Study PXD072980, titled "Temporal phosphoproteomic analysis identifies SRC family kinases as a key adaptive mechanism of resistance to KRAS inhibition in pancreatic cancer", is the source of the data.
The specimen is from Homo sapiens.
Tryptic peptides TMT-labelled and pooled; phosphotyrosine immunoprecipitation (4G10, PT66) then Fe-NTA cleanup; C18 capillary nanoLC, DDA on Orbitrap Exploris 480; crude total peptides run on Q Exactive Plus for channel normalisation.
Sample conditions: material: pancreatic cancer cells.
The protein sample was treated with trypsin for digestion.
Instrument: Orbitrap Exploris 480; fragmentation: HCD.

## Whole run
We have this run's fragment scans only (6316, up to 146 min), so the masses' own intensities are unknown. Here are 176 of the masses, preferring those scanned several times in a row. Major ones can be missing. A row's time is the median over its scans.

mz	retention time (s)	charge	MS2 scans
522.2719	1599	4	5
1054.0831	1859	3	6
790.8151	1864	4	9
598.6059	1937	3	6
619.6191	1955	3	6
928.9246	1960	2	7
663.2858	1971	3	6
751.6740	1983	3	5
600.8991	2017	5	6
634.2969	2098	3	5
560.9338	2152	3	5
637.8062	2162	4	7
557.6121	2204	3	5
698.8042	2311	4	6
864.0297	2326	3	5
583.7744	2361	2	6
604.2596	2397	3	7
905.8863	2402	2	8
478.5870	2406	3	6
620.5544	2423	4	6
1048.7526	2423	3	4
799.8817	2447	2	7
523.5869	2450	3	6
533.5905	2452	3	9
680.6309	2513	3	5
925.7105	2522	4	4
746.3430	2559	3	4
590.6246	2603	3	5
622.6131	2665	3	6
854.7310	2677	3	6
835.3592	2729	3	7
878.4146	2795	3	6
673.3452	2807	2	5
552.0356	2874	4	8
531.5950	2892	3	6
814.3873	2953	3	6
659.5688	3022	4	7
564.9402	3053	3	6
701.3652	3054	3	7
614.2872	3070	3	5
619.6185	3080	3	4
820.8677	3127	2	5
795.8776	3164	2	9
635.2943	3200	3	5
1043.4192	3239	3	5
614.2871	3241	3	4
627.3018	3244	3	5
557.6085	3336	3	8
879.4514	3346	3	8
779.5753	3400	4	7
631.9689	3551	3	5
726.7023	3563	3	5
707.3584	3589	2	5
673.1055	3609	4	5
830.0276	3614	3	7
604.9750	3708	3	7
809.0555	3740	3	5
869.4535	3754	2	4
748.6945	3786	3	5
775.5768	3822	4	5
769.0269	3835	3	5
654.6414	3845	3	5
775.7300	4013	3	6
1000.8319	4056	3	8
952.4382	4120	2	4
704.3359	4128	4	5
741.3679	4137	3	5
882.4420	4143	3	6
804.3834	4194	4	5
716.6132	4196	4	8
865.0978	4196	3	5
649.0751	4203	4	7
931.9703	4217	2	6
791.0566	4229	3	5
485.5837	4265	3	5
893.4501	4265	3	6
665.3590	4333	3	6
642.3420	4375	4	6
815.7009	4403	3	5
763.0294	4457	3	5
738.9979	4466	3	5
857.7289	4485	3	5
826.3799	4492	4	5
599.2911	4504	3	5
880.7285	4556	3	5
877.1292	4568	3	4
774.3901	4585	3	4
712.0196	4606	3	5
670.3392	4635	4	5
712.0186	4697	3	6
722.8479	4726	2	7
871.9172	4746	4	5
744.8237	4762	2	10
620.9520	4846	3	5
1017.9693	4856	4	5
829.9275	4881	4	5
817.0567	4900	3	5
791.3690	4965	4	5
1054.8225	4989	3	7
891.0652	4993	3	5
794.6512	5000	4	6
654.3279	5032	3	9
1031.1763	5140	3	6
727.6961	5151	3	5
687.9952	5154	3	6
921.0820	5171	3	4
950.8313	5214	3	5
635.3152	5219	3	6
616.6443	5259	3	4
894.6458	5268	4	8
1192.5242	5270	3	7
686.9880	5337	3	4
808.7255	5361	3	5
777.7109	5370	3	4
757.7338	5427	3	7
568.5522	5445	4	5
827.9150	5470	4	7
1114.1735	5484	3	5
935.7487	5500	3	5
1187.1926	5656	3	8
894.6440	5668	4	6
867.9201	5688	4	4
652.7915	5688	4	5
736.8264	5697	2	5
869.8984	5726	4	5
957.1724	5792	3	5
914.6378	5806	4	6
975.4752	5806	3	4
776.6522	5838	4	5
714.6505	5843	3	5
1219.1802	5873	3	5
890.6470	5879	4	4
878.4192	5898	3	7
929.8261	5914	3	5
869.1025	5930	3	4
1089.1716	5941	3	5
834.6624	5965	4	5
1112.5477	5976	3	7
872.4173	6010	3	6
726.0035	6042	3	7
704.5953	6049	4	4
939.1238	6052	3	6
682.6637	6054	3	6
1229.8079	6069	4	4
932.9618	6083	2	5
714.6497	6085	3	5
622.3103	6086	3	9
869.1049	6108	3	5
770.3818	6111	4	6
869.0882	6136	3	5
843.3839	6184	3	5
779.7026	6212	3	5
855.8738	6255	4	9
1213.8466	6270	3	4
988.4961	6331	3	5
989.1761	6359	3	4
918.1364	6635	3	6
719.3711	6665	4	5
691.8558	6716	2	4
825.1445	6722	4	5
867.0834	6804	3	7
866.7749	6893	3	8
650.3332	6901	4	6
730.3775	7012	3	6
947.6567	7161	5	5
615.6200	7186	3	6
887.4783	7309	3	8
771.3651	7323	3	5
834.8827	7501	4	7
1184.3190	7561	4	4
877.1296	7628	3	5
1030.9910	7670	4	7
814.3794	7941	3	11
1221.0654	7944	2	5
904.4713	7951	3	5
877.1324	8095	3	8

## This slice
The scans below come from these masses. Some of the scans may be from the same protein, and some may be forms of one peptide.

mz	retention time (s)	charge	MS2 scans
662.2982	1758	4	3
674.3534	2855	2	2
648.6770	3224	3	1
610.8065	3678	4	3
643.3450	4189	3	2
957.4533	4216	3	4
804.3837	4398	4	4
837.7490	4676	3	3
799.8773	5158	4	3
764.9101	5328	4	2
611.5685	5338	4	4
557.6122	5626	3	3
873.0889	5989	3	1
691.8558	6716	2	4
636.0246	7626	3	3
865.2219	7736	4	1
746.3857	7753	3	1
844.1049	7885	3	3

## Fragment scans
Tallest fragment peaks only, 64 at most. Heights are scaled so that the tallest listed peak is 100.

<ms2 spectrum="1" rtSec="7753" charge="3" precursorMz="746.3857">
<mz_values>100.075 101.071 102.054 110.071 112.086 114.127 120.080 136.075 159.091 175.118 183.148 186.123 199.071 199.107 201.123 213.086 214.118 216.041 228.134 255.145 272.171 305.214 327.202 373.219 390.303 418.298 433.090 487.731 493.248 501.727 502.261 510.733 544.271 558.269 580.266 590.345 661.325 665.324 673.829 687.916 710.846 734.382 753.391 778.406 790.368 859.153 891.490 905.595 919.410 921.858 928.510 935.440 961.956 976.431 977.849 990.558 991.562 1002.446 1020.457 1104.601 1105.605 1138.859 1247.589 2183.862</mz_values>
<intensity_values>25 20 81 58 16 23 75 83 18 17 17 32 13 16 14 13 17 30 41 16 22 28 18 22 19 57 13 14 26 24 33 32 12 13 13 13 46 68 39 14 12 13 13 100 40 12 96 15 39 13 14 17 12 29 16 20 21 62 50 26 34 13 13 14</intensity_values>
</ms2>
Match: [+304.2071]-IY[+79.9663]EETLNVLLYETPR, probability 99%
Source protein: BTB/POZ domain-containing adapter for CUL3-mediated RhoA degradation protein 2 (TNFAIP1, Q13829)
Matched peaks: [(778.41, "y6"), (891.49, "y7"), (136.08, "immonium Y"), (102.05, "immonium E"), (665.32, "y5"), (1002.45, "b5-18"), (418.30, "b1"), (1020.46, "b5"), (661.33, "b2"), (228.13, "int LN"), (790.37, "b3"), (919.41, "b4"), (1105.61, "y9 iso1"), (502.26, "y4"), (186.12, "int NV-28"), (216.04, "immonium Y(ph)"), (305.21, "intact tag"), (1104.60, "y9"), (373.22, "y3"), (272.17, "y2"), (991.56, "y8 iso1"), (990.56, "y8"), (390.30, "a1"), (327.20, "int LNV"), (214.12, "int NV"), (175.12, "y1"), (112.09, "immonium R-17"), (199.11, "int TP"), (255.15, "y2-17"), (1247.59, "b7")]

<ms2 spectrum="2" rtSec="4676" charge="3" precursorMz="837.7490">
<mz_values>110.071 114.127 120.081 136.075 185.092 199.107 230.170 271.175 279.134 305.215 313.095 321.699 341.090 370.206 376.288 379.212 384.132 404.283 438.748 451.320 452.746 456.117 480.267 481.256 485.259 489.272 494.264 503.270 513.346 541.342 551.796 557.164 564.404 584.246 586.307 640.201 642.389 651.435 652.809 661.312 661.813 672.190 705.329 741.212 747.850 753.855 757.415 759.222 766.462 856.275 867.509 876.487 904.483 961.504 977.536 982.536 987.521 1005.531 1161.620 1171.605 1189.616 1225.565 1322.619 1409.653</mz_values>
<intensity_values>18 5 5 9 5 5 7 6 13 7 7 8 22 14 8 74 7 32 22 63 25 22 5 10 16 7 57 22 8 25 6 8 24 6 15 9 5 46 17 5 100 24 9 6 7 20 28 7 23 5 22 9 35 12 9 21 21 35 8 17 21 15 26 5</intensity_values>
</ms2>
Match: [+304.2071]-VHTDFTPSPY[+79.9663]DTDSLK[+304.2071], probability 99%
Source protein: SAM domain-containing protein SAMSN-1 (SAMSN1, Q9NSI8) (or a close relative)
Matched peaks: [(661.81, "y8^2"), (379.21, "b4^2"), (451.32, "y1"), (494.26, "b6-18^2"), (651.44, "y3"), (1005.53, "b6"), (904.48, "b5"), (404.28, "b1"), (757.42, "b4"), (1322.62, "y8"), (452.75, "b5^2"), (541.34, "b2"), (564.40, "y2"), (672.19, "int PY[+79.9663]DTD"), (766.46, "y4"), (503.27, "b6^2"), (867.51, "y5"), (341.09, "int PY[+79.9663]"), (456.12, "int PY[+79.9663]D"), (987.52, "b6-18"), (1189.62, "b8"), (982.54, "y6"), (753.86, "y10^2"), (110.07, "immonium H"), (652.81, "y8-18^2"), (1171.61, "b8-18"), (586.31, "b8-18^2"), (1225.57, "y7"), (370.21, "b4-18^2"), (136.08, "immonium Y"), (977.54, "a6"), (640.20, "int PSPY[+79.9663]D"), (705.33, "y9^2"), (876.49, "a5"), (321.70, "b3^2"), (376.29, "a1"), (513.35, "a2"), (557.16, "int PY[+79.9663]DT"), (1161.62, "a8"), (759.22, "int PY[+79.9663]DTDS"), (313.10, "int PY[+79.9663]-28"), (305.22, "intact tag"), (551.80, "b7^2"), (271.18, "b2^2"), (185.09, "int PS"), (1409.65, "y9"), (120.08, "immonium F"), (642.39, "b3"), (199.11, "int TP")]

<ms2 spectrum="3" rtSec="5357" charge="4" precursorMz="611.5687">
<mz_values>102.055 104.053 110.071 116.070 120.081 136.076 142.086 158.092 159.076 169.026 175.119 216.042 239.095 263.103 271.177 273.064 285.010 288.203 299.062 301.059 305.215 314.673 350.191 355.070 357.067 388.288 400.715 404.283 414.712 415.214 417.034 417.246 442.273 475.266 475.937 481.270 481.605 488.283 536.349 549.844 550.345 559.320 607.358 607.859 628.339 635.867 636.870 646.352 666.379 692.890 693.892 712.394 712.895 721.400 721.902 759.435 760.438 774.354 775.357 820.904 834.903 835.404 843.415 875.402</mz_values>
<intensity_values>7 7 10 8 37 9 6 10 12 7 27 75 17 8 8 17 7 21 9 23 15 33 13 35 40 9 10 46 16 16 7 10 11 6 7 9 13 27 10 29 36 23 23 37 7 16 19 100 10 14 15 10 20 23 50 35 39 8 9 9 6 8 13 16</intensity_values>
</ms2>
Match: [+304.2071]-VFDK[+304.2071]DGNGY[+79.9663]ISAAELR, probability 99%
Source protein: Calmodulin-1 (CALM1, P0DP23)
Matched peaks: [(646.35, "y6"), (216.04, "immonium Y(ph)"), (404.28, "b1"), (120.08, "immonium F"), (550.35, "b4^2 iso1"), (759.44, "y7"), (314.67, "y6-18^2"), (549.84, "b4^2"), (488.28, "y4"), (175.12, "y1"), (721.40, "b8^2"), (559.32, "y5"), (607.36, "b5^2"), (301.06, "int GY[+79.9663]"), (288.20, "y2"), (273.06, "int GY[+79.9663]-28"), (635.87, "b6^2"), (305.22, "intact tag"), (692.89, "b7^2"), (159.08, "int SA"), (712.39, "b8-18^2"), (666.38, "b3"), (158.09, "y1-17"), (417.25, "y3"), (136.08, "immonium Y"), (263.10, "int FD"), (271.18, "y2-17"), (102.06, "immonium E"), (628.34, "y6-18")]

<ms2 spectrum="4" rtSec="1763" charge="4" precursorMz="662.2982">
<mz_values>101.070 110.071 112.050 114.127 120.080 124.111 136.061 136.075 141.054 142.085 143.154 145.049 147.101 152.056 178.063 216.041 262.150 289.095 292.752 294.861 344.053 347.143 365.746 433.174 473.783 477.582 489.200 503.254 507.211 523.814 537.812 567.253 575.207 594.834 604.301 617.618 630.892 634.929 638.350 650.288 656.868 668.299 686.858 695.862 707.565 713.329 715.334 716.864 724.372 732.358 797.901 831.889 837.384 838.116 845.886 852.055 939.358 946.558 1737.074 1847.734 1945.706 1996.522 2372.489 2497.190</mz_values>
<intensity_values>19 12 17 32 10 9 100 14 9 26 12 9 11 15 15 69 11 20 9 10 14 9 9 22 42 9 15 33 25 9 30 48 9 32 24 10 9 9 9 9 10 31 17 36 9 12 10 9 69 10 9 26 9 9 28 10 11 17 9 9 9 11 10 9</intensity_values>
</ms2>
Match: [+304.2071]-RGVITDQNSDGY[+79.9663]C[+57.0215]QTGTM[+15.9949]SR, probability 99%
Source protein: Desmoplakin (DSP, P15924)
Matched peaks: [(724.37, "b11^2"), (216.04, "immonium Y(ph)"), (567.25, "y5"), (473.78, "b6^2"), (695.86, "b10^2"), (503.25, "y5-64"), (594.83, "b8^2"), (668.30, "y6"), (537.81, "b7^2"), (845.89, "b12^2"), (604.30, "y6-64"), (101.07, "immonium Q"), (946.56, "b6"), (686.86, "b10-18^2"), (136.08, "immonium Y"), (262.15, "y2"), (939.36, "y8-17"), (732.36, "y7-64"), (638.35, "b9^2"), (365.75, "b4^2"), (650.29, "y6-18")]

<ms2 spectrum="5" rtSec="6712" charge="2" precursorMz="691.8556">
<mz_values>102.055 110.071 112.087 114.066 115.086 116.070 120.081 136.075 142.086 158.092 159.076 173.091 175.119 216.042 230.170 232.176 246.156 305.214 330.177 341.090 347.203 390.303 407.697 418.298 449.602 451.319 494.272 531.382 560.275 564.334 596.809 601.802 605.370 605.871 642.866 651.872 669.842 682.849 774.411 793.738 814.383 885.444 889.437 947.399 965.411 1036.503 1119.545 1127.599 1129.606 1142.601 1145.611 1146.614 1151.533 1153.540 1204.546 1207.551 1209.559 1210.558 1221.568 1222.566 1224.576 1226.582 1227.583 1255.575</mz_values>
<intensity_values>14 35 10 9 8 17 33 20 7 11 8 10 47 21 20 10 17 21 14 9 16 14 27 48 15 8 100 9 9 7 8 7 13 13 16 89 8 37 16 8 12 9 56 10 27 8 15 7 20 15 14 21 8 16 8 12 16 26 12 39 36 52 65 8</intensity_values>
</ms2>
Match: [+304.2071]-ILY[+79.9663]DFTAR, probability 99%
Source protein: Epidermal growth factor receptor kinase substrate 8-like protein 2 (EPS8L2, Q9H6S3)
Matched peaks: [(494.27, "y4"), (889.44, "b4"), (418.30, "b1"), (175.12, "y1"), (682.85, "parent-18^2"), (120.08, "immonium F"), (965.41, "y7"), (305.21, "intact tag"), (216.04, "immonium Y(ph)"), (136.08, "immonium Y"), (246.16, "y2"), (347.20, "y3"), (642.87, "parent-98^2"), (774.41, "b3"), (1119.55, "b6-18"), (390.30, "a1"), (330.18, "y3-17"), (158.09, "y1-17"), (947.40, "y7-18"), (112.09, "immonium R-17"), (531.38, "b2"), (1036.50, "b5")]

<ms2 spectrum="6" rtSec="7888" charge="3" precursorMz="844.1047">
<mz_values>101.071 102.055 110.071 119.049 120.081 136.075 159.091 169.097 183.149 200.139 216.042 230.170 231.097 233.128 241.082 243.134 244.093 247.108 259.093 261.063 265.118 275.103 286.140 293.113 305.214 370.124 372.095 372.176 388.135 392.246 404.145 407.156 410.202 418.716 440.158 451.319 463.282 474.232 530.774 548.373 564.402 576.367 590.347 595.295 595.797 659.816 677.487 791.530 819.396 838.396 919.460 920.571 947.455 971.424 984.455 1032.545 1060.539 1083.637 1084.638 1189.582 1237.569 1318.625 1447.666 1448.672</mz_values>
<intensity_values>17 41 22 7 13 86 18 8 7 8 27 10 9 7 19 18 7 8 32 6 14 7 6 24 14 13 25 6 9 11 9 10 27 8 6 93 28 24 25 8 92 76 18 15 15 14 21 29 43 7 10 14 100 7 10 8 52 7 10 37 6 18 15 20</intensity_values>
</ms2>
Match: [+304.2071]-SAIY[+79.9663]QLEEEYENLLK[+304.2071], probability 99%
Source protein: Desmoplakin (DSP, P15924)
Matched peaks: [(947.46, "b5"), (451.32, "y1"), (564.40, "y2"), (136.08, "immonium Y"), (576.37, "b3"), (1060.54, "b6"), (819.40, "b4"), (102.06, "immonium E"), (1189.58, "b7"), (259.09, "int EE"), (791.53, "y4"), (463.28, "b2"), (216.04, "immonium Y(ph)"), (372.10, "int Y[+79.9663]Q"), (293.11, "int EY"), (677.49, "y3"), (1448.67, "b9 iso1"), (241.08, "int EE-18"), (1318.63, "b8"), (243.13, "int LE"), (101.07, "immonium Q"), (1447.67, "b9"), (920.57, "y5"), (265.12, "int EY-28"), (305.21, "intact tag"), (370.12, "int EEE-18"), (392.25, "b1"), (407.16, "int YEN"), (919.46, "a5"), (388.14, "int EEE"), (231.10, "int EE-28"), (548.37, "a3"), (1032.55, "a6"), (244.09, "int EN"), (1083.64, "y6"), (275.10, "int EY-18"), (372.18, "int LEE")]

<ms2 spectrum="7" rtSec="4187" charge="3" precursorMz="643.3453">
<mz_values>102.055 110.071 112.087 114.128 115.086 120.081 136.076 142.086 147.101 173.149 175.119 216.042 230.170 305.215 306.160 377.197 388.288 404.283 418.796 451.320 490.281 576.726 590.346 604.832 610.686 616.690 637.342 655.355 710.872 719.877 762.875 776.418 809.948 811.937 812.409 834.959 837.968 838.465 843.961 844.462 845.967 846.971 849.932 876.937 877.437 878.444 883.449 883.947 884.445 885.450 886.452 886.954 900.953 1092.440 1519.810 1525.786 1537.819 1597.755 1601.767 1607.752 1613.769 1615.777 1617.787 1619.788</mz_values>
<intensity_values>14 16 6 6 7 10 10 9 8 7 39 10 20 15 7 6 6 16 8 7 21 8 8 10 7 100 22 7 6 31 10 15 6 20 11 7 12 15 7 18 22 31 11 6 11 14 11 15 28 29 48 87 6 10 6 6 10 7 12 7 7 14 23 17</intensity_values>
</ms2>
Match: [+304.2071]-VK[+304.2071]Y[+79.9663]ETELAMR, probability 99%
Source protein: Keratin, type I cytoskeletal 18 (KRT18, P05783) (or a close relative)
Matched peaks: [(175.12, "y1"), (719.88, "b6^2"), (637.34, "parent-18^3"), (490.28, "y4"), (811.94, "b8^2"), (404.28, "b1"), (305.22, "intact tag"), (776.42, "b7^2"), (102.06, "immonium E"), (136.08, "immonium Y"), (1092.44, "y8"), (216.04, "immonium Y(ph)"), (762.88, "y9^2"), (604.83, "b4^2"), (418.80, "b2^2"), (655.36, "b5^2"), (306.16, "y2"), (610.69, "parent-98^3"), (377.20, "y3"), (710.87, "b6-18^2"), (112.09, "immonium R-17")]

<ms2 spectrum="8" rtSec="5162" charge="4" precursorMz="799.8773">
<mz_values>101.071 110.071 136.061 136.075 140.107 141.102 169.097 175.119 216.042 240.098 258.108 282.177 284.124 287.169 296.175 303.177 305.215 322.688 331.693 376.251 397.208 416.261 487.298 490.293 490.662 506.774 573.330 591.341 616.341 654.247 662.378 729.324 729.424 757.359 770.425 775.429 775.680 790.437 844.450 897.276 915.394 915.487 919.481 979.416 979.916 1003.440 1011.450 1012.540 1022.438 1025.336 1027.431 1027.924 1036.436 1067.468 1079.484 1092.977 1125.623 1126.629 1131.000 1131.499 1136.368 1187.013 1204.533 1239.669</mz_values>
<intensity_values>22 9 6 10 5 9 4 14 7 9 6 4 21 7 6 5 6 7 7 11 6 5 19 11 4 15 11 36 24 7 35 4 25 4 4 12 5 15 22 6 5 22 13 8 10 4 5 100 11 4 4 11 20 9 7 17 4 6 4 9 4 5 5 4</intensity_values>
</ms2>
Match: [+304.2071]-ANTAQEQQY[+79.9663]GSHEENLPADLEALQR, probability 95%; or [+304.2071]-ANTAQEQQYGS[+79.9663]HEENLPADLEALQR, probability 5%
The doubt is over which residue is modified.
Source protein: Gap junction gamma-1 protein (GJC1, P36383)
Matched peaks (top candidate): [(1012.54, "y9"), (591.34, "b3"), (662.38, "b4"), (729.42, "y6"), (616.34, "y5"), (101.07, "immonium Q"), (844.45, "y7"), (915.49, "y8"), (284.12, "int PAD"), (1036.44, "b15^2"), (487.30, "y4"), (1092.98, "b16^2"), (790.44, "b5"), (506.77, "y9^2"), (175.12, "y1"), (919.48, "b6"), (573.33, "b3-18"), (490.29, "b2"), (1027.92, "b15-17^2"), (376.25, "b1"), (979.92, "b14^2 iso1"), (136.08, "immonium Y"), (1131.50, "y19-17^2 iso1"), (110.07, "immonium H"), (141.10, "int PA-28"), (240.10, "int QE-18"), (979.42, "b14^2"), (216.04, "immonium Y(ph)"), (258.11, "int QE"), (397.21, "int LPAD"), (1126.63, "y10 iso1"), (305.22, "intact tag"), (416.26, "y3"), (303.18, "y2"), (1011.45, "y17^2"), (1027.43, "b15-18^2"), (1125.62, "y10"), (1239.67, "y11"), (169.10, "int PA"), (1131.00, "y19-17^2")]

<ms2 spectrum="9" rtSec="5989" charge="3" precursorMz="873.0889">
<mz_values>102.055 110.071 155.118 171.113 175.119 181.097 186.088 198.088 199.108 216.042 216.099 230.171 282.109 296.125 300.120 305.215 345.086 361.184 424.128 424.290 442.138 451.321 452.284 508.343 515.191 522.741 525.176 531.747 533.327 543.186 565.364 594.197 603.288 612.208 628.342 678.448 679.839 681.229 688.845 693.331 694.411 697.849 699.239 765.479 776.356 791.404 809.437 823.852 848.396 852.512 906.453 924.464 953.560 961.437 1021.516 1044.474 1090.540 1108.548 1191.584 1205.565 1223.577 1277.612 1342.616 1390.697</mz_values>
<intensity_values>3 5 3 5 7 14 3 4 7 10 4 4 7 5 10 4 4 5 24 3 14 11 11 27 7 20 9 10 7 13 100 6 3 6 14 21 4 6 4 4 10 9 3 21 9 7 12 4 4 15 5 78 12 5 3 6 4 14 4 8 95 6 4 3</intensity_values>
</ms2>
Match: [+304.2071]-FLEDDPSDPTY[+79.9663]TSSLGGK[+304.2071], probability 85%; or [+304.2071]-FLEDDPSDPT[+79.9663]YTSSLGGK[+304.2071], probability 15%
The doubt is over which residue is modified.
Source protein: Ephrin type-B receptor 3 (EPHB3, P54753)
Matched peaks (top candidate): [(565.36, "b2"), (1223.58, "b8"), (924.46, "b5"), (508.34, "y2"), (424.13, "int PTY[+79.9663]-18"), (765.48, "y5"), (678.45, "y4"), (852.51, "y6"), (181.10, "int PT-18"), (442.14, "int PTY[+79.9663]"), (1108.55, "b7"), (543.19, "int PTY[+79.9663]T"), (809.44, "b4"), (953.56, "y7"), (451.32, "y1"), (452.28, "b1"), (300.12, "int DPS"), (694.41, "b3"), (216.04, "immonium Y(ph)"), (697.85, "y10^2"), (1205.57, "b8-18"), (199.11, "int PT"), (282.11, "int DPS-18"), (171.11, "int LG"), (906.45, "b5-18"), (345.09, "int TY[+79.9663]"), (1090.54, "b7-18"), (688.85, "y10-18^2"), (305.22, "intact tag"), (102.06, "immonium E"), (1021.52, "b6"), (424.29, "a1")]

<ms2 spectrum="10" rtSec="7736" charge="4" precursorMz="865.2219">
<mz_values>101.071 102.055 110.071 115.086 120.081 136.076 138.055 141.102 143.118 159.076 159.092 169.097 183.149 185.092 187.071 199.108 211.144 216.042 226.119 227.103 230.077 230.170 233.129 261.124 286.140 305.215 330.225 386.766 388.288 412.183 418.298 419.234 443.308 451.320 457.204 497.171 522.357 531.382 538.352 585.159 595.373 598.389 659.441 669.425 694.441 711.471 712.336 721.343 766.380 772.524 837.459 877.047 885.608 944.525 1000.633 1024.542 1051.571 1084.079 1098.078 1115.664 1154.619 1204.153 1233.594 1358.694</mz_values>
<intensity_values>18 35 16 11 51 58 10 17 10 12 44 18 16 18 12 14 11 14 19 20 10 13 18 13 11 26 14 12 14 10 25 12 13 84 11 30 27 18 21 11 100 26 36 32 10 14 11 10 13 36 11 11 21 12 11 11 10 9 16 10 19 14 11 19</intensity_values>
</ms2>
Match: [+304.2071]-IIQLLDDY[+79.9663]PK[+304.2071]C[+57.0215]FIVGADNVGSK[+304.2071], probability 99%
Source protein: Putative ribosomal protein uL10-like (RPLP0P6, Q8NHW5) (or a close relative)
Matched peaks: [(595.37, "y3"), (451.32, "y1"), (136.08, "immonium Y"), (120.08, "immonium F"), (659.44, "b3"), (772.52, "b4"), (305.22, "intact tag"), (418.30, "b1"), (538.35, "y2"), (885.61, "b5"), (1154.62, "b13^2"), (1358.69, "b8"), (101.07, "immonium Q"), (531.38, "b2"), (1098.08, "b12^2"), (216.04, "immonium Y(ph)"), (1204.15, "b14^2"), (944.53, "b10^2"), (187.07, "int AD"), (159.08, "int AD-28"), (1000.63, "b6"), (1024.54, "b11^2"), (837.46, "int PK[+304.2071]C[+57.0215]F"), (230.08, "int DN"), (1115.66, "b7"), (694.44, "y4"), (1051.57, "y8")]

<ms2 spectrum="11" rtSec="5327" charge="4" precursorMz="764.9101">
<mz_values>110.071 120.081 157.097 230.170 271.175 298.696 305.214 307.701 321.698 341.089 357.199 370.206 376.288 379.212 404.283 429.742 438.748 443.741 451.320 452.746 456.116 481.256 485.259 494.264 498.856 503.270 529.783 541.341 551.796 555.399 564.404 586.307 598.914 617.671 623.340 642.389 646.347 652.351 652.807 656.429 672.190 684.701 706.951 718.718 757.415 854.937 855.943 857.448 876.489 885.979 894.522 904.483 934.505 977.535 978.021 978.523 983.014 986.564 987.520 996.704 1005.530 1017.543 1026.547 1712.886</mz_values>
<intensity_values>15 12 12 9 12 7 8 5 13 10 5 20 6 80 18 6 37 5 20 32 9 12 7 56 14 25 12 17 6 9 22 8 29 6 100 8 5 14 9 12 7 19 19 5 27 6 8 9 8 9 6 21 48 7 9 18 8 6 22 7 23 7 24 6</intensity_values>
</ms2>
Match: [+304.2071]-VHTDFTPSPY[+79.9663]DTDSLK[+304.2071]IK[+304.2071], probability 45%; or [+304.2071]-VHTDFTPSPY[+79.9663]DTDSLK[+304.2071]LK[+304.2071], probability 45%; or [+304.2071]-VHTDFTPS[+79.9663]PYDTDSLK[+304.2071]IK[+304.2071], probability 10%
Source protein: SAM domain-containing protein SAMSN-1 (SAMSN1, Q9NSI8) (or a close relative)
Matched peaks (top candidate): [(623.34, "y10^3"), (379.21, "b4^2"), (494.26, "b6-18^2"), (934.51, "y10^2"), (452.75, "b5^2"), (598.91, "y5^2"), (757.42, "b4"), (503.27, "b6^2"), (1026.55, "y12^2"), (1005.53, "b6"), (987.52, "b6-18"), (564.40, "y2"), (904.48, "b5"), (451.32, "y1"), (370.21, "b4-18^2"), (706.95, "y7^2"), (684.70, "y12^3"), (978.52, "y11^2 iso1"), (404.28, "b1"), (541.34, "b2"), (110.07, "immonium H"), (498.86, "y3^2"), (652.35, "y11^3"), (321.70, "b3^2"), (120.08, "immonium F"), (271.18, "b2^2"), (656.43, "y6^2"), (341.09, "int PY[+79.9663]"), (885.98, "y9^2"), (456.12, "int PY[+79.9663]D"), (978.02, "y11^2"), (555.40, "y4^2"), (305.21, "intact tag"), (876.49, "a5"), (642.39, "b3"), (586.31, "b8-18^2"), (672.19, "int PY[+79.9663]DTD"), (977.54, "a6"), (996.70, "y3"), (1017.54, "y12-18^2"), (551.80, "b7^2"), (376.29, "a1"), (443.74, "b5-18^2")]

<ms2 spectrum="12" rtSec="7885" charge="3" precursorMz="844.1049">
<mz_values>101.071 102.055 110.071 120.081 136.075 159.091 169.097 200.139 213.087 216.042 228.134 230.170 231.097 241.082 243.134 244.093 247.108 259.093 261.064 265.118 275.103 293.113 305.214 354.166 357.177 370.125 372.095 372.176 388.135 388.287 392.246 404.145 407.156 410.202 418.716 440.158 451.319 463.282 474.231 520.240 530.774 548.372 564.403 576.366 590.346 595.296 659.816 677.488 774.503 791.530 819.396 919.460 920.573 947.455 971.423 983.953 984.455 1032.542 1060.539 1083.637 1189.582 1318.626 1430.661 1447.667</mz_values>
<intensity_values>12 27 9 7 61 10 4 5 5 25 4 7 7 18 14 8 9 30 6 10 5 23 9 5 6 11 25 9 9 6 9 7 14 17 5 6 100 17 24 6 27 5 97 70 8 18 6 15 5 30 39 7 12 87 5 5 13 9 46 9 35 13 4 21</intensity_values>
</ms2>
The same precursor as scan 6 and at about the same time. Shared peaks include scan 6's b8, b9, y1, y2, y3, y4, y5 and y6.
Match: [+304.2071]-SAIY[+79.9663]QLEEEYENLLK[+304.2071], probability 99%
Source protein: Desmoplakin (DSP, P15924)
Matched peaks: [(451.32, "y1"), (564.40, "y2"), (947.46, "b5"), (576.37, "b3"), (136.08, "immonium Y"), (1060.54, "b6"), (819.40, "b4"), (1189.58, "b7"), (259.09, "int EE"), (791.53, "y4"), (102.06, "immonium E"), (216.04, "immonium Y(ph)"), (372.10, "int Y[+79.9663]Q"), (293.11, "int EY"), (1447.67, "b9"), (241.08, "int EE-18"), (463.28, "b2"), (677.49, "y3"), (243.13, "int LE"), (407.16, "int YEN"), (1318.63, "b8"), (920.57, "y5"), (101.07, "immonium Q"), (370.13, "int EEE-18"), (265.12, "int EY-28"), (305.21, "intact tag"), (392.25, "b1"), (1032.54, "a6"), (1083.64, "y6"), (372.18, "int LEE"), (388.14, "int EEE"), (244.09, "int EN"), (919.46, "a5"), (231.10, "int EE-28"), (357.18, "int ENL"), (520.24, "int YENL"), (548.37, "a3"), (200.14, "int NL-28"), (354.17, "int LEE-18"), (275.10, "int EY-18"), (774.50, "y4-17"), (228.13, "int NL")]

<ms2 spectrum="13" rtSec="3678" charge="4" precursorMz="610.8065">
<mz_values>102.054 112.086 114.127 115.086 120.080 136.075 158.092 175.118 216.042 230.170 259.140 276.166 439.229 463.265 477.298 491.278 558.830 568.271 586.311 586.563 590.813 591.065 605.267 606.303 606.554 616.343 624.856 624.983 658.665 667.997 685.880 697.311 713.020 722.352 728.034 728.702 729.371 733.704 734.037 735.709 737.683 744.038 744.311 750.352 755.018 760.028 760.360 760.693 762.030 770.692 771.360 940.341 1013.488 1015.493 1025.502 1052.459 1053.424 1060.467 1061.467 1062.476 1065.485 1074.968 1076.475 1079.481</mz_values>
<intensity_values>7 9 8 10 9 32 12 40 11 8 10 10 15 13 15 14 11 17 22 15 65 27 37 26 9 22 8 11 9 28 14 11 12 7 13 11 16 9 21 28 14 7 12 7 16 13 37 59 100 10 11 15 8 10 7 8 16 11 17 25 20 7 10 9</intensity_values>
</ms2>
Match: [+304.2071]-SK[+304.2071]EYDRLY[+79.9663]EEYTR, probability 99%
Source protein: Phosphatidylinositol 3-kinase regulatory subunit gamma (PIK3R3, Q92569)
Matched peaks: [(175.12, "y1"), (605.27, "y8^2"), (136.08, "immonium Y"), (668.00, "b10^3"), (606.30, "parent-18^4"), (586.31, "parent-98^4"), (616.34, "b5^2"), (568.27, "y4"), (1053.42, "y7"), (586.56, "parent-98^4 iso1"), (439.23, "y3"), (477.30, "b3^2"), (940.34, "y6"), (685.88, "b6-17^2"), (463.27, "b6^3"), (744.31, "y10^2"), (158.09, "y1-17"), (558.83, "b4^2"), (624.98, "b9^3"), (697.31, "y5"), (216.04, "immonium Y(ph)"), (276.17, "y2"), (259.14, "y2-17"), (112.09, "immonium R-17"), (606.55, "parent-17^4"), (102.05, "immonium E"), (722.35, "b11^3")]

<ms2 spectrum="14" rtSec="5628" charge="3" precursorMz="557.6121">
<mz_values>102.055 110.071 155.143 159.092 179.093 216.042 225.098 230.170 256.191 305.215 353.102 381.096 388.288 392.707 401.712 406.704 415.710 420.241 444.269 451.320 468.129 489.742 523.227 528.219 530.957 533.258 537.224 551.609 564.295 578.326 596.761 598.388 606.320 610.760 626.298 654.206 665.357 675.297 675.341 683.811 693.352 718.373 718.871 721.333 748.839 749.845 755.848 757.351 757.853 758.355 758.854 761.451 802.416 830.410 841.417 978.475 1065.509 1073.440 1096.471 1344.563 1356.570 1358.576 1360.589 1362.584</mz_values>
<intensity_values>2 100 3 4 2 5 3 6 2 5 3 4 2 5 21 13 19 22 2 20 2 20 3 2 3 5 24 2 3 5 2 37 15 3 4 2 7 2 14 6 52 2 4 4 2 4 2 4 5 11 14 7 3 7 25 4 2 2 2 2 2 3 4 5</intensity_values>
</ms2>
Match: [+304.2071]-DWSHY[+79.9663]FK[+304.2071], probability 99%
Source protein: Keratin, type I cytoskeletal 18 (KRT18, P05783) (or a close relative)
Matched peaks: [(110.07, "immonium H"), (693.35, "b3"), (598.39, "y2"), (841.42, "y3"), (537.22, "b5^2"), (420.24, "b1"), (451.32, "y1"), (489.74, "y4^2"), (415.71, "b4^2"), (606.32, "b2"), (675.34, "b3-18"), (406.70, "b4-18^2"), (665.36, "a3"), (830.41, "b4"), (305.22, "intact tag"), (578.33, "a2"), (216.04, "immonium Y(ph)"), (533.26, "y5^2"), (381.10, "int HY[+79.9663]"), (159.09, "immonium W"), (626.30, "y6^2"), (978.48, "y4"), (353.10, "int HY[+79.9663]-28"), (610.76, "b6^2"), (225.10, "int SH"), (802.42, "a4"), (1073.44, "b5"), (468.13, "int SHY[+79.9663]"), (1065.51, "y5"), (551.61, "parent-18^3"), (654.21, "int WSHY[+79.9663]"), (528.22, "b5-18^2")]

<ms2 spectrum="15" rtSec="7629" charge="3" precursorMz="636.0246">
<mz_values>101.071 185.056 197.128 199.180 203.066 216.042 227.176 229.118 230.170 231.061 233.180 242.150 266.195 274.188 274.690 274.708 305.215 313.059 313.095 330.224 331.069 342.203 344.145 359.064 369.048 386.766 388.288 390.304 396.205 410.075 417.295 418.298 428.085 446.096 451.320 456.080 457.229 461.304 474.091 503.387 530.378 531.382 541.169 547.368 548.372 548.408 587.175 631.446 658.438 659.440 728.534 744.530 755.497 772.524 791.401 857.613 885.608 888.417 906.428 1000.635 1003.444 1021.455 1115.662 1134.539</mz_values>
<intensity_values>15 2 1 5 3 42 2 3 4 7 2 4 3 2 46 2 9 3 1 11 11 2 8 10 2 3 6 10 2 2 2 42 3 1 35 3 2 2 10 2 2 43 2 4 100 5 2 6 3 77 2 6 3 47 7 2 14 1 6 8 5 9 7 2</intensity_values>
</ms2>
Compared with scan 10, the neutral mass is about 1551.81 Da lighter. Shared peaks include that scan's b1, b2, b3, b4, b5, b6, b7 and y1.
Match: [+304.2071]-IIQLLDDY[+79.9663]PK[+304.2071], probability 99%
Source protein: Putative ribosomal protein uL10-like (RPLP0P6, Q8NHW5) (or a close relative)
Matched peaks: [(548.37, "y2"), (659.44, "b3"), (772.52, "b4"), (274.69, "y2^2"), (531.38, "b2"), (216.04, "immonium Y(ph)"), (418.30, "b1"), (451.32, "y1"), (101.07, "immonium Q"), (885.61, "b5"), (331.07, "int DY[+79.9663]-28"), (474.09, "int DDY[+79.9663]"), (390.30, "a1"), (359.06, "int DY[+79.9663]"), (1021.46, "y5"), (305.22, "intact tag"), (1000.64, "b6"), (344.15, "int LDD"), (1115.66, "b7"), (231.06, "int DD"), (791.40, "y3"), (631.45, "a3"), (906.43, "y4"), (744.53, "a4"), (1003.44, "y5-18"), (199.18, "int LL-28"), (242.15, "int IQ"), (755.50, "b4-17"), (203.07, "int DD-28"), (229.12, "int LD"), (587.18, "int LDDY[+79.9663]"), (396.21, "y3^2"), (457.23, "int LLDD"), (342.20, "int LLD"), (503.39, "a2"), (227.18, "int LL"), (1134.54, "y6"), (857.61, "a5"), (888.42, "y4-18")]

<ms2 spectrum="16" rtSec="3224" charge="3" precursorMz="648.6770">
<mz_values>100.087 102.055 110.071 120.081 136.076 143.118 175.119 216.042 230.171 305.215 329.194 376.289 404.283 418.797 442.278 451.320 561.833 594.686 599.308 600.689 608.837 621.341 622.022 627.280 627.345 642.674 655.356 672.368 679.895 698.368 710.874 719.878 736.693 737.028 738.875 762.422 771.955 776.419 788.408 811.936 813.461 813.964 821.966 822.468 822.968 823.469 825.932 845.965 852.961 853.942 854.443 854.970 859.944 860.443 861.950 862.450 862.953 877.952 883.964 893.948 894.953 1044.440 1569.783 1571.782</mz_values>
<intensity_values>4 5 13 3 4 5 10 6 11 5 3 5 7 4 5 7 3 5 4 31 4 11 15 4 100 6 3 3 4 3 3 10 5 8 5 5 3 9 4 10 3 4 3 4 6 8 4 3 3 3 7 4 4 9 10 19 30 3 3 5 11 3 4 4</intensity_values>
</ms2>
Relative to scan 7, the neutral mass is about 16.00 Da heavier. Recurring here: that scan's b1, b2^2, b5^2, b6^2, b7^2, b8^2 and y1.
Match: [+304.2071]-VK[+304.2071]Y[+79.9663]ETELAM[+15.9949]R, probability 90%
Source protein: Keratin, type I cytoskeletal 18 (KRT18, P05783) (or a close relative)
Matched peaks: [(627.35, "parent-64^3"), (719.88, "b6^2"), (811.94, "b8^2"), (175.12, "y1"), (776.42, "b7^2"), (404.28, "b1"), (642.67, "parent-18^3"), (216.04, "immonium Y(ph)"), (102.06, "immonium E"), (442.28, "y4-64"), (305.22, "intact tag"), (376.29, "a1"), (136.08, "immonium Y"), (418.80, "b2^2"), (329.19, "y3-64"), (655.36, "b5^2"), (710.87, "b6-18^2"), (672.37, "y6-64"), (1044.44, "y8-64")]

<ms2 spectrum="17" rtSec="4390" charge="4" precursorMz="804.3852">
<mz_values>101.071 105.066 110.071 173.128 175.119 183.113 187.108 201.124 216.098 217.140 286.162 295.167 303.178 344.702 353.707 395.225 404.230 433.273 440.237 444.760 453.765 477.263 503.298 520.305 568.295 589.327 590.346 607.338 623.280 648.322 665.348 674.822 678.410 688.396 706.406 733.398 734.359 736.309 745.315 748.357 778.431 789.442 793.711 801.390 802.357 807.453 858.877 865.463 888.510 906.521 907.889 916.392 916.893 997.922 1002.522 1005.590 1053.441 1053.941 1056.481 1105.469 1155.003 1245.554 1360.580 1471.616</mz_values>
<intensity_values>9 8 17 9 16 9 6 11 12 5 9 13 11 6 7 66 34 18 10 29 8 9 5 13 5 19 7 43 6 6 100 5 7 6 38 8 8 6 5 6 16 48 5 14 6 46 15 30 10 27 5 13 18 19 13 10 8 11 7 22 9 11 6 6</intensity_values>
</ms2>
Match: [+304.2071]-QSSVTVVSQYDNLEDY[+79.9663]HSLPQHQR, probability 99%
Source protein: Rho GTPase-activating protein 32 (ARHGAP32, A7KAX9)
Matched peaks: [(665.35, "y5"), (789.44, "b5-18"), (807.45, "b5"), (607.34, "b3"), (706.41, "b4"), (865.46, "y7"), (906.52, "b6"), (1105.47, "y17^2"), (589.33, "b3-18"), (997.92, "y15^2"), (433.27, "b1"), (916.89, "y14^2 iso1"), (110.07, "immonium H"), (778.43, "y6"), (175.12, "y1"), (858.88, "y13^2"), (520.31, "b2"), (1002.52, "y8"), (916.39, "y14^2"), (216.10, "int SQ"), (1245.55, "y9"), (201.12, "int VT"), (303.18, "y2"), (1053.94, "y16-17^2 iso1"), (440.24, "y3"), (1005.59, "b7"), (888.51, "b6-18"), (173.13, "int VT-28"), (1155.00, "y18^2"), (183.11, "int VT-18"), (101.07, "immonium Q"), (1053.44, "y16-17^2"), (678.41, "a4"), (688.40, "b4-18"), (623.28, "y9^2"), (1471.62, "y11-18"), (648.32, "y5-17"), (736.31, "y11-18^2"), (1360.58, "y10"), (187.11, "int SV"), (568.30, "y4"), (745.32, "y11^2")]

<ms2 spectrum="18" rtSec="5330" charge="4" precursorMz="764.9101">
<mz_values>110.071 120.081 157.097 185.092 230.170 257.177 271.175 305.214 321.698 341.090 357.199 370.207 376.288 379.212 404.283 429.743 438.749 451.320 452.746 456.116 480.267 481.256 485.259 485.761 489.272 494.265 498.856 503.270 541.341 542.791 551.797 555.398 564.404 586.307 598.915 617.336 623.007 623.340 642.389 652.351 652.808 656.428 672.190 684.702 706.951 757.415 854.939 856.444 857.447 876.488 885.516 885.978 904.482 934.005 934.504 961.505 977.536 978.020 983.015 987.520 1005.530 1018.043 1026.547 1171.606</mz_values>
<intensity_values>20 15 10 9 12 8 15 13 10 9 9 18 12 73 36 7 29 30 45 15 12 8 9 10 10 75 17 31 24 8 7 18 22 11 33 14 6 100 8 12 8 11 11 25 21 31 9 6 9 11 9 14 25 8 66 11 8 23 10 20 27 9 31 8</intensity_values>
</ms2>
Match: [+304.2071]-VHTDFTPSPY[+79.9663]DTDSLK[+304.2071]IK[+304.2071], probability 50%; or [+304.2071]-VHTDFTPSPY[+79.9663]DTDSLK[+304.2071]LK[+304.2071], probability 50%
The I/L forms fit the peaks equally well.
Source protein: SAM domain-containing protein SAMSN-1 (SAMSN1, Q9NSI8) (or a close relative)
Matched peaks (top candidate): [(623.34, "y10^3"), (494.27, "b6-18^2"), (379.21, "b4^2"), (934.50, "y10^2"), (452.75, "b5^2"), (404.28, "b1"), (598.92, "y5^2"), (1026.55, "y12^2"), (757.42, "b4"), (503.27, "b6^2"), (451.32, "y1"), (1005.53, "b6"), (904.48, "b5"), (684.70, "y12^3"), (541.34, "b2"), (978.02, "y11^2"), (564.40, "y2"), (706.95, "y7^2"), (987.52, "b6-18"), (110.07, "immonium H"), (555.40, "y4^2"), (370.21, "b4-18^2"), (498.86, "y3^2"), (120.08, "immonium F"), (271.18, "b2^2"), (456.12, "int PY[+79.9663]D"), (885.98, "y9^2"), (305.21, "intact tag"), (376.29, "a1"), (652.35, "y11^3"), (656.43, "y6^2"), (672.19, "int PY[+79.9663]DTD"), (876.49, "a5"), (586.31, "b8-18^2"), (157.10, "int PS-28"), (321.70, "b3^2"), (1018.04, "y12-17^2"), (185.09, "int PS"), (341.09, "int PY[+79.9663]"), (1171.61, "b8-18"), (542.79, "b7-18^2"), (642.39, "b3"), (977.54, "a6"), (551.80, "b7^2")]

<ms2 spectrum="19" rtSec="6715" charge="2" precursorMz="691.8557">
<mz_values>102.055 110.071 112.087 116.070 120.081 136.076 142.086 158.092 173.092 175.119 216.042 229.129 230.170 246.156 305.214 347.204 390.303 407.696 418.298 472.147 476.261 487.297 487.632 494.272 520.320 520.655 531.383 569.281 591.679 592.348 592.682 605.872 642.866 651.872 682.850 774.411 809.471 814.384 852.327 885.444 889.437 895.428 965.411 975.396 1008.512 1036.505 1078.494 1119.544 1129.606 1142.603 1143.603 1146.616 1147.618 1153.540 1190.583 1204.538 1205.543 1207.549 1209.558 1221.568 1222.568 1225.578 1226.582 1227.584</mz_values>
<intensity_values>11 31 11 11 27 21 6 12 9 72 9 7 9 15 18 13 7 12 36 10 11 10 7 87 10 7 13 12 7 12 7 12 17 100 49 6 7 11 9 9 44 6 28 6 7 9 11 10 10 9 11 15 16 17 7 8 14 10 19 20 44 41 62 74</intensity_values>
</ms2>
The same precursor as scan 5 and at about the same time. The peaks in common include scan 5's b3, b4, b5, y1, y2, y3, y4 and y7.
Match: [+304.2071]-ILY[+79.9663]DFTAR, probability 99%
Source protein: Epidermal growth factor receptor kinase substrate 8-like protein 2 (EPS8L2, Q9H6S3)
Matched peaks: [(494.27, "y4"), (175.12, "y1"), (682.85, "parent-18^2"), (889.44, "b4"), (418.30, "b1"), (965.41, "y7"), (120.08, "immonium F"), (136.08, "immonium Y"), (305.21, "intact tag"), (642.87, "parent-98^2"), (246.16, "y2"), (347.20, "y3"), (531.38, "b2"), (158.09, "y1-17"), (112.09, "immonium R-17"), (476.26, "y4-18"), (472.15, "int LY[+79.9663]D"), (1119.54, "b6-18"), (1036.51, "b5"), (852.33, "y6"), (216.04, "immonium Y(ph)"), (1008.51, "a5"), (229.13, "y2-17"), (390.30, "a1"), (1190.58, "b7-18"), (774.41, "b3")]

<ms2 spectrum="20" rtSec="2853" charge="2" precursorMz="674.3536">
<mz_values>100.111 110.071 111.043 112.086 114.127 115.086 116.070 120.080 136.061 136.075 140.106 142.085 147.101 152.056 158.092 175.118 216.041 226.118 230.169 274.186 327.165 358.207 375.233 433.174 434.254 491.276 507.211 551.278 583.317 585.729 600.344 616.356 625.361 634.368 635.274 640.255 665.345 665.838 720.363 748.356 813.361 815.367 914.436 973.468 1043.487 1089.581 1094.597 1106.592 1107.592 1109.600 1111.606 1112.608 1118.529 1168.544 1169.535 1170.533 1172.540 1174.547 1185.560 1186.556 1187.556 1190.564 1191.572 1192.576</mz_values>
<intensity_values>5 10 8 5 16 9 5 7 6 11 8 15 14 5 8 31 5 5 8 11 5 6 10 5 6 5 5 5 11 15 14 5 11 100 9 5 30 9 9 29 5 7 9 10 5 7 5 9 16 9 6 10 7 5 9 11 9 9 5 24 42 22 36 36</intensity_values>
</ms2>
Match: [+304.2071]-SY[+79.9663]LPQTVR, probability 99%
Source protein: Interleukin-6 receptor subunit beta (IL6ST, P40189)
Matched peaks: [(175.12, "y1"), (665.35, "parent-18^2"), (748.36, "b3"), (600.34, "y5"), (583.32, "y5-17"), (625.36, "parent-98^2"), (274.19, "y2"), (136.08, "immonium Y"), (375.23, "y3"), (973.47, "b5"), (665.84, "parent-17^2"), (720.36, "a3"), (635.27, "b2"), (158.09, "y1-17"), (358.21, "y3-17"), (216.04, "immonium Y(ph)"), (112.09, "immonium R-17"), (327.17, "int PQT")]

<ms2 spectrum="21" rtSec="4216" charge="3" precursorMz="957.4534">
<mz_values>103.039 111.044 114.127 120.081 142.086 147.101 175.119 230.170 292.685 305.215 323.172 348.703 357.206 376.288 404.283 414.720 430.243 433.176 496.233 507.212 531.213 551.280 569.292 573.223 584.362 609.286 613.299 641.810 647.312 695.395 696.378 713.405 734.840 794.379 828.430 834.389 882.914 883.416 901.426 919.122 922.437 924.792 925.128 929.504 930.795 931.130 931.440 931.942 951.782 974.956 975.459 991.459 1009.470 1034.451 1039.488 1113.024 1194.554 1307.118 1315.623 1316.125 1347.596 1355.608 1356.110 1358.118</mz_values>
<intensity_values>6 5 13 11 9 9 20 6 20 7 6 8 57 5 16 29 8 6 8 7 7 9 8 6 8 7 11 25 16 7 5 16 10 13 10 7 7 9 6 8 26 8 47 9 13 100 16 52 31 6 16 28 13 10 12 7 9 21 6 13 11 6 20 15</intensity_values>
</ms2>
Match: [+304.2071]-VY[+79.9663]FQSPPGAAGEGPGGADDEGPVRR, probability 99%
Source protein: Protein phosphatase 1 regulatory subunit 14B (PPP1R14B, Q96C90)
Matched peaks: [(357.21, "y6^2"), (951.78, "parent-17^3"), (414.72, "y7^2"), (991.46, "b5-18"), (922.44, "b4"), (641.81, "y13^2"), (292.69, "y5^2"), (175.12, "y1"), (647.31, "b2"), (713.41, "y6"), (404.28, "b1"), (931.44, "y20^2"), (1009.47, "b5"), (794.38, "b3"), (120.08, "immonium F"), (613.30, "y12^2"), (734.84, "y15^2"), (828.43, "y7"), (883.42, "y19^2 iso1"), (584.36, "y5"), (924.79, "parent-98^3"), (834.39, "y18^2"), (305.22, "intact tag"), (882.91, "y19^2"), (695.40, "y6-18"), (323.17, "int PPGA"), (974.96, "y21^2"), (376.29, "a1"), (696.38, "y6-17")]

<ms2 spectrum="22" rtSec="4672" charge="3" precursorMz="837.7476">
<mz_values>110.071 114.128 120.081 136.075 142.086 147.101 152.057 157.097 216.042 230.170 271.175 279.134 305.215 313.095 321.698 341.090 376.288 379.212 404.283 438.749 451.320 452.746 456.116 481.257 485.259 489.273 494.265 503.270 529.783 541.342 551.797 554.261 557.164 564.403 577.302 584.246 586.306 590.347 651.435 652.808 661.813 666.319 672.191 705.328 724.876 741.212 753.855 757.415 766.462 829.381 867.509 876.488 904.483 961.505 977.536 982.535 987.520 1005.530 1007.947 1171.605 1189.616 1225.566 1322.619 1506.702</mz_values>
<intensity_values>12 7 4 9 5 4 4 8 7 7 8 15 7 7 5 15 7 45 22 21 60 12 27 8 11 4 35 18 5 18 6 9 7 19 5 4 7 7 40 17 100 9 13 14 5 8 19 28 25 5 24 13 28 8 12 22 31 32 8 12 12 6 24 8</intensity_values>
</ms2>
The same precursor as scan 2 and at about the same time. Recurring here: scan 2's y4, y5, y6, y7, y8, y8^2, y9^2 and y10^2.
Match: [+304.2071]-VHTDFTPSPY[+79.9663]DTDSLK[+304.2071], probability 99%
Source protein: SAM domain-containing protein SAMSN-1 (SAMSN1, Q9NSI8) (or a close relative)
Matched peaks: [(661.81, "y8^2"), (451.32, "y1"), (379.21, "b4^2"), (651.44, "y3"), (494.27, "b6-18^2"), (1005.53, "b6"), (987.52, "b6-18"), (904.48, "b5"), (757.42, "b4"), (456.12, "int PY[+79.9663]D"), (766.46, "y4"), (1322.62, "y8"), (867.51, "y5"), (404.28, "b1"), (982.54, "y6"), (564.40, "y2"), (753.86, "y10^2"), (503.27, "b6^2"), (541.34, "b2"), (652.81, "y8-18^2"), (341.09, "int PY[+79.9663]"), (705.33, "y9^2"), (672.19, "int PY[+79.9663]DTD"), (876.49, "a5"), (452.75, "b5^2"), (1171.61, "b8-18"), (1189.62, "b8"), (110.07, "immonium H"), (977.54, "a6"), (136.08, "immonium Y"), (271.18, "b2^2"), (1506.70, "y10"), (376.29, "a1"), (216.04, "immonium Y(ph)"), (557.16, "int PY[+79.9663]DT"), (305.22, "intact tag"), (313.10, "int PY[+79.9663]-28"), (586.31, "b8-18^2"), (551.80, "b7^2"), (1225.57, "y7"), (321.70, "b3^2"), (120.08, "immonium F")]

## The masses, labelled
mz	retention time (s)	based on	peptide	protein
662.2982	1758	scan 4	[+304.2071]-RGVITDQNSDGY[+79.9663]C[+57.0215]QTGTM[+15.9949]SR	DSP
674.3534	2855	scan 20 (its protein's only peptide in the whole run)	[+304.2071]-SY[+79.9663]LPQTVR	IL6ST (rests on one peptide)
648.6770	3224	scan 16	[+304.2071]-VK[+304.2071]Y[+79.9663]ETELAM[+15.9949]R	KRT18 (or a close relative)
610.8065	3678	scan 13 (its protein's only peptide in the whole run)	[+304.2071]-SK[+304.2071]EYDRLY[+79.9663]EEYTR	PIK3R3 (rests on one peptide)
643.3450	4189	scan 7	[+304.2071]-VK[+304.2071]Y[+79.9663]ETELAMR	KRT18 (or a close relative)
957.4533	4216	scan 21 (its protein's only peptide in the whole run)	[+304.2071]-VY[+79.9663]FQSPPGAAGEGPGGADDEGPVRR	PPP1R14B (rests on one peptide)
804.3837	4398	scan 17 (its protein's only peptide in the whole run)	[+304.2071]-QSSVTVVSQYDNLEDY[+79.9663]HSLPQHQR	ARHGAP32 (rests on one peptide)
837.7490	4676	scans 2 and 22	[+304.2071]-VHTDFTPSPY[+79.9663]DTDSLK[+304.2071]	SAMSN1 (or a close relative)
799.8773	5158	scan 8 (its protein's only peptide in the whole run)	[+304.2071]-ANTAQEQQY[+79.9663]GSHEENLPADLEALQR (site uncertain)	GJC1 (rests on one peptide)
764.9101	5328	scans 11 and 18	[+304.2071]-VHTDFTPSPY[+79.9663]DTDSLK[+304.2071]IK[+304.2071] (I or L uncertain)	SAMSN1 (or a close relative)
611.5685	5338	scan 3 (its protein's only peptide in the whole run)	[+304.2071]-VFDK[+304.2071]DGNGY[+79.9663]ISAAELR	CALM1 (rests on one peptide)
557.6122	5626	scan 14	[+304.2071]-DWSHY[+79.9663]FK[+304.2071]	KRT18 (or a close relative)
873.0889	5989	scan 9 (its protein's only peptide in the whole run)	[+304.2071]-FLEDDPSDPTY[+79.9663]TSSLGGK[+304.2071] (site uncertain)	EPHB3 (rests on one peptide)
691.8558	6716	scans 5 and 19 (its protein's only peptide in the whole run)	[+304.2071]-ILY[+79.9663]DFTAR	EPS8L2 (rests on one peptide)
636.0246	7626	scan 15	[+304.2071]-IIQLLDDY[+79.9663]PK[+304.2071]	RPLP0P6 (or a close relative)
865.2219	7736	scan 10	[+304.2071]-IIQLLDDY[+79.9663]PK[+304.2071]C[+57.0215]FIVGADNVGSK[+304.2071]	RPLP0P6 (or a close relative)
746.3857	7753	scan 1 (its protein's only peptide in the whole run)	[+304.2071]-IY[+79.9663]EETLNVLLYETPR	TNFAIP1 (rests on one peptide)
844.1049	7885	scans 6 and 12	[+304.2071]-SAIY[+79.9663]QLEEEYENLLK[+304.2071]	DSP

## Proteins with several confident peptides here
- Scans 2, 11, 18 and 22: 2 peptides of SAM domain-containing protein SAMSN-1 (SAMSN1, Q9NSI8). These scans cover residues 170-187 of its 373 residues. Each could also come from a close relative.
- Scans 4, 6 and 12: 2 peptides of Desmoplakin (DSP, P15924). These scans cover residues 45-64 and 246-260 of its 2871 residues.
- Scans 7, 14 and 16: 2 peptides of Keratin, type I cytoskeletal 18 (KRT18, P05783). These scans cover residues 125-131 and 166-175 of its 430 residues.
- Scans 10 and 15: 2 peptides of Putative ribosomal protein uL10-like (RPLP0P6, Q8NHW5). These scans cover residues 17-38 of its 317 residues. Each could also come from a close relative.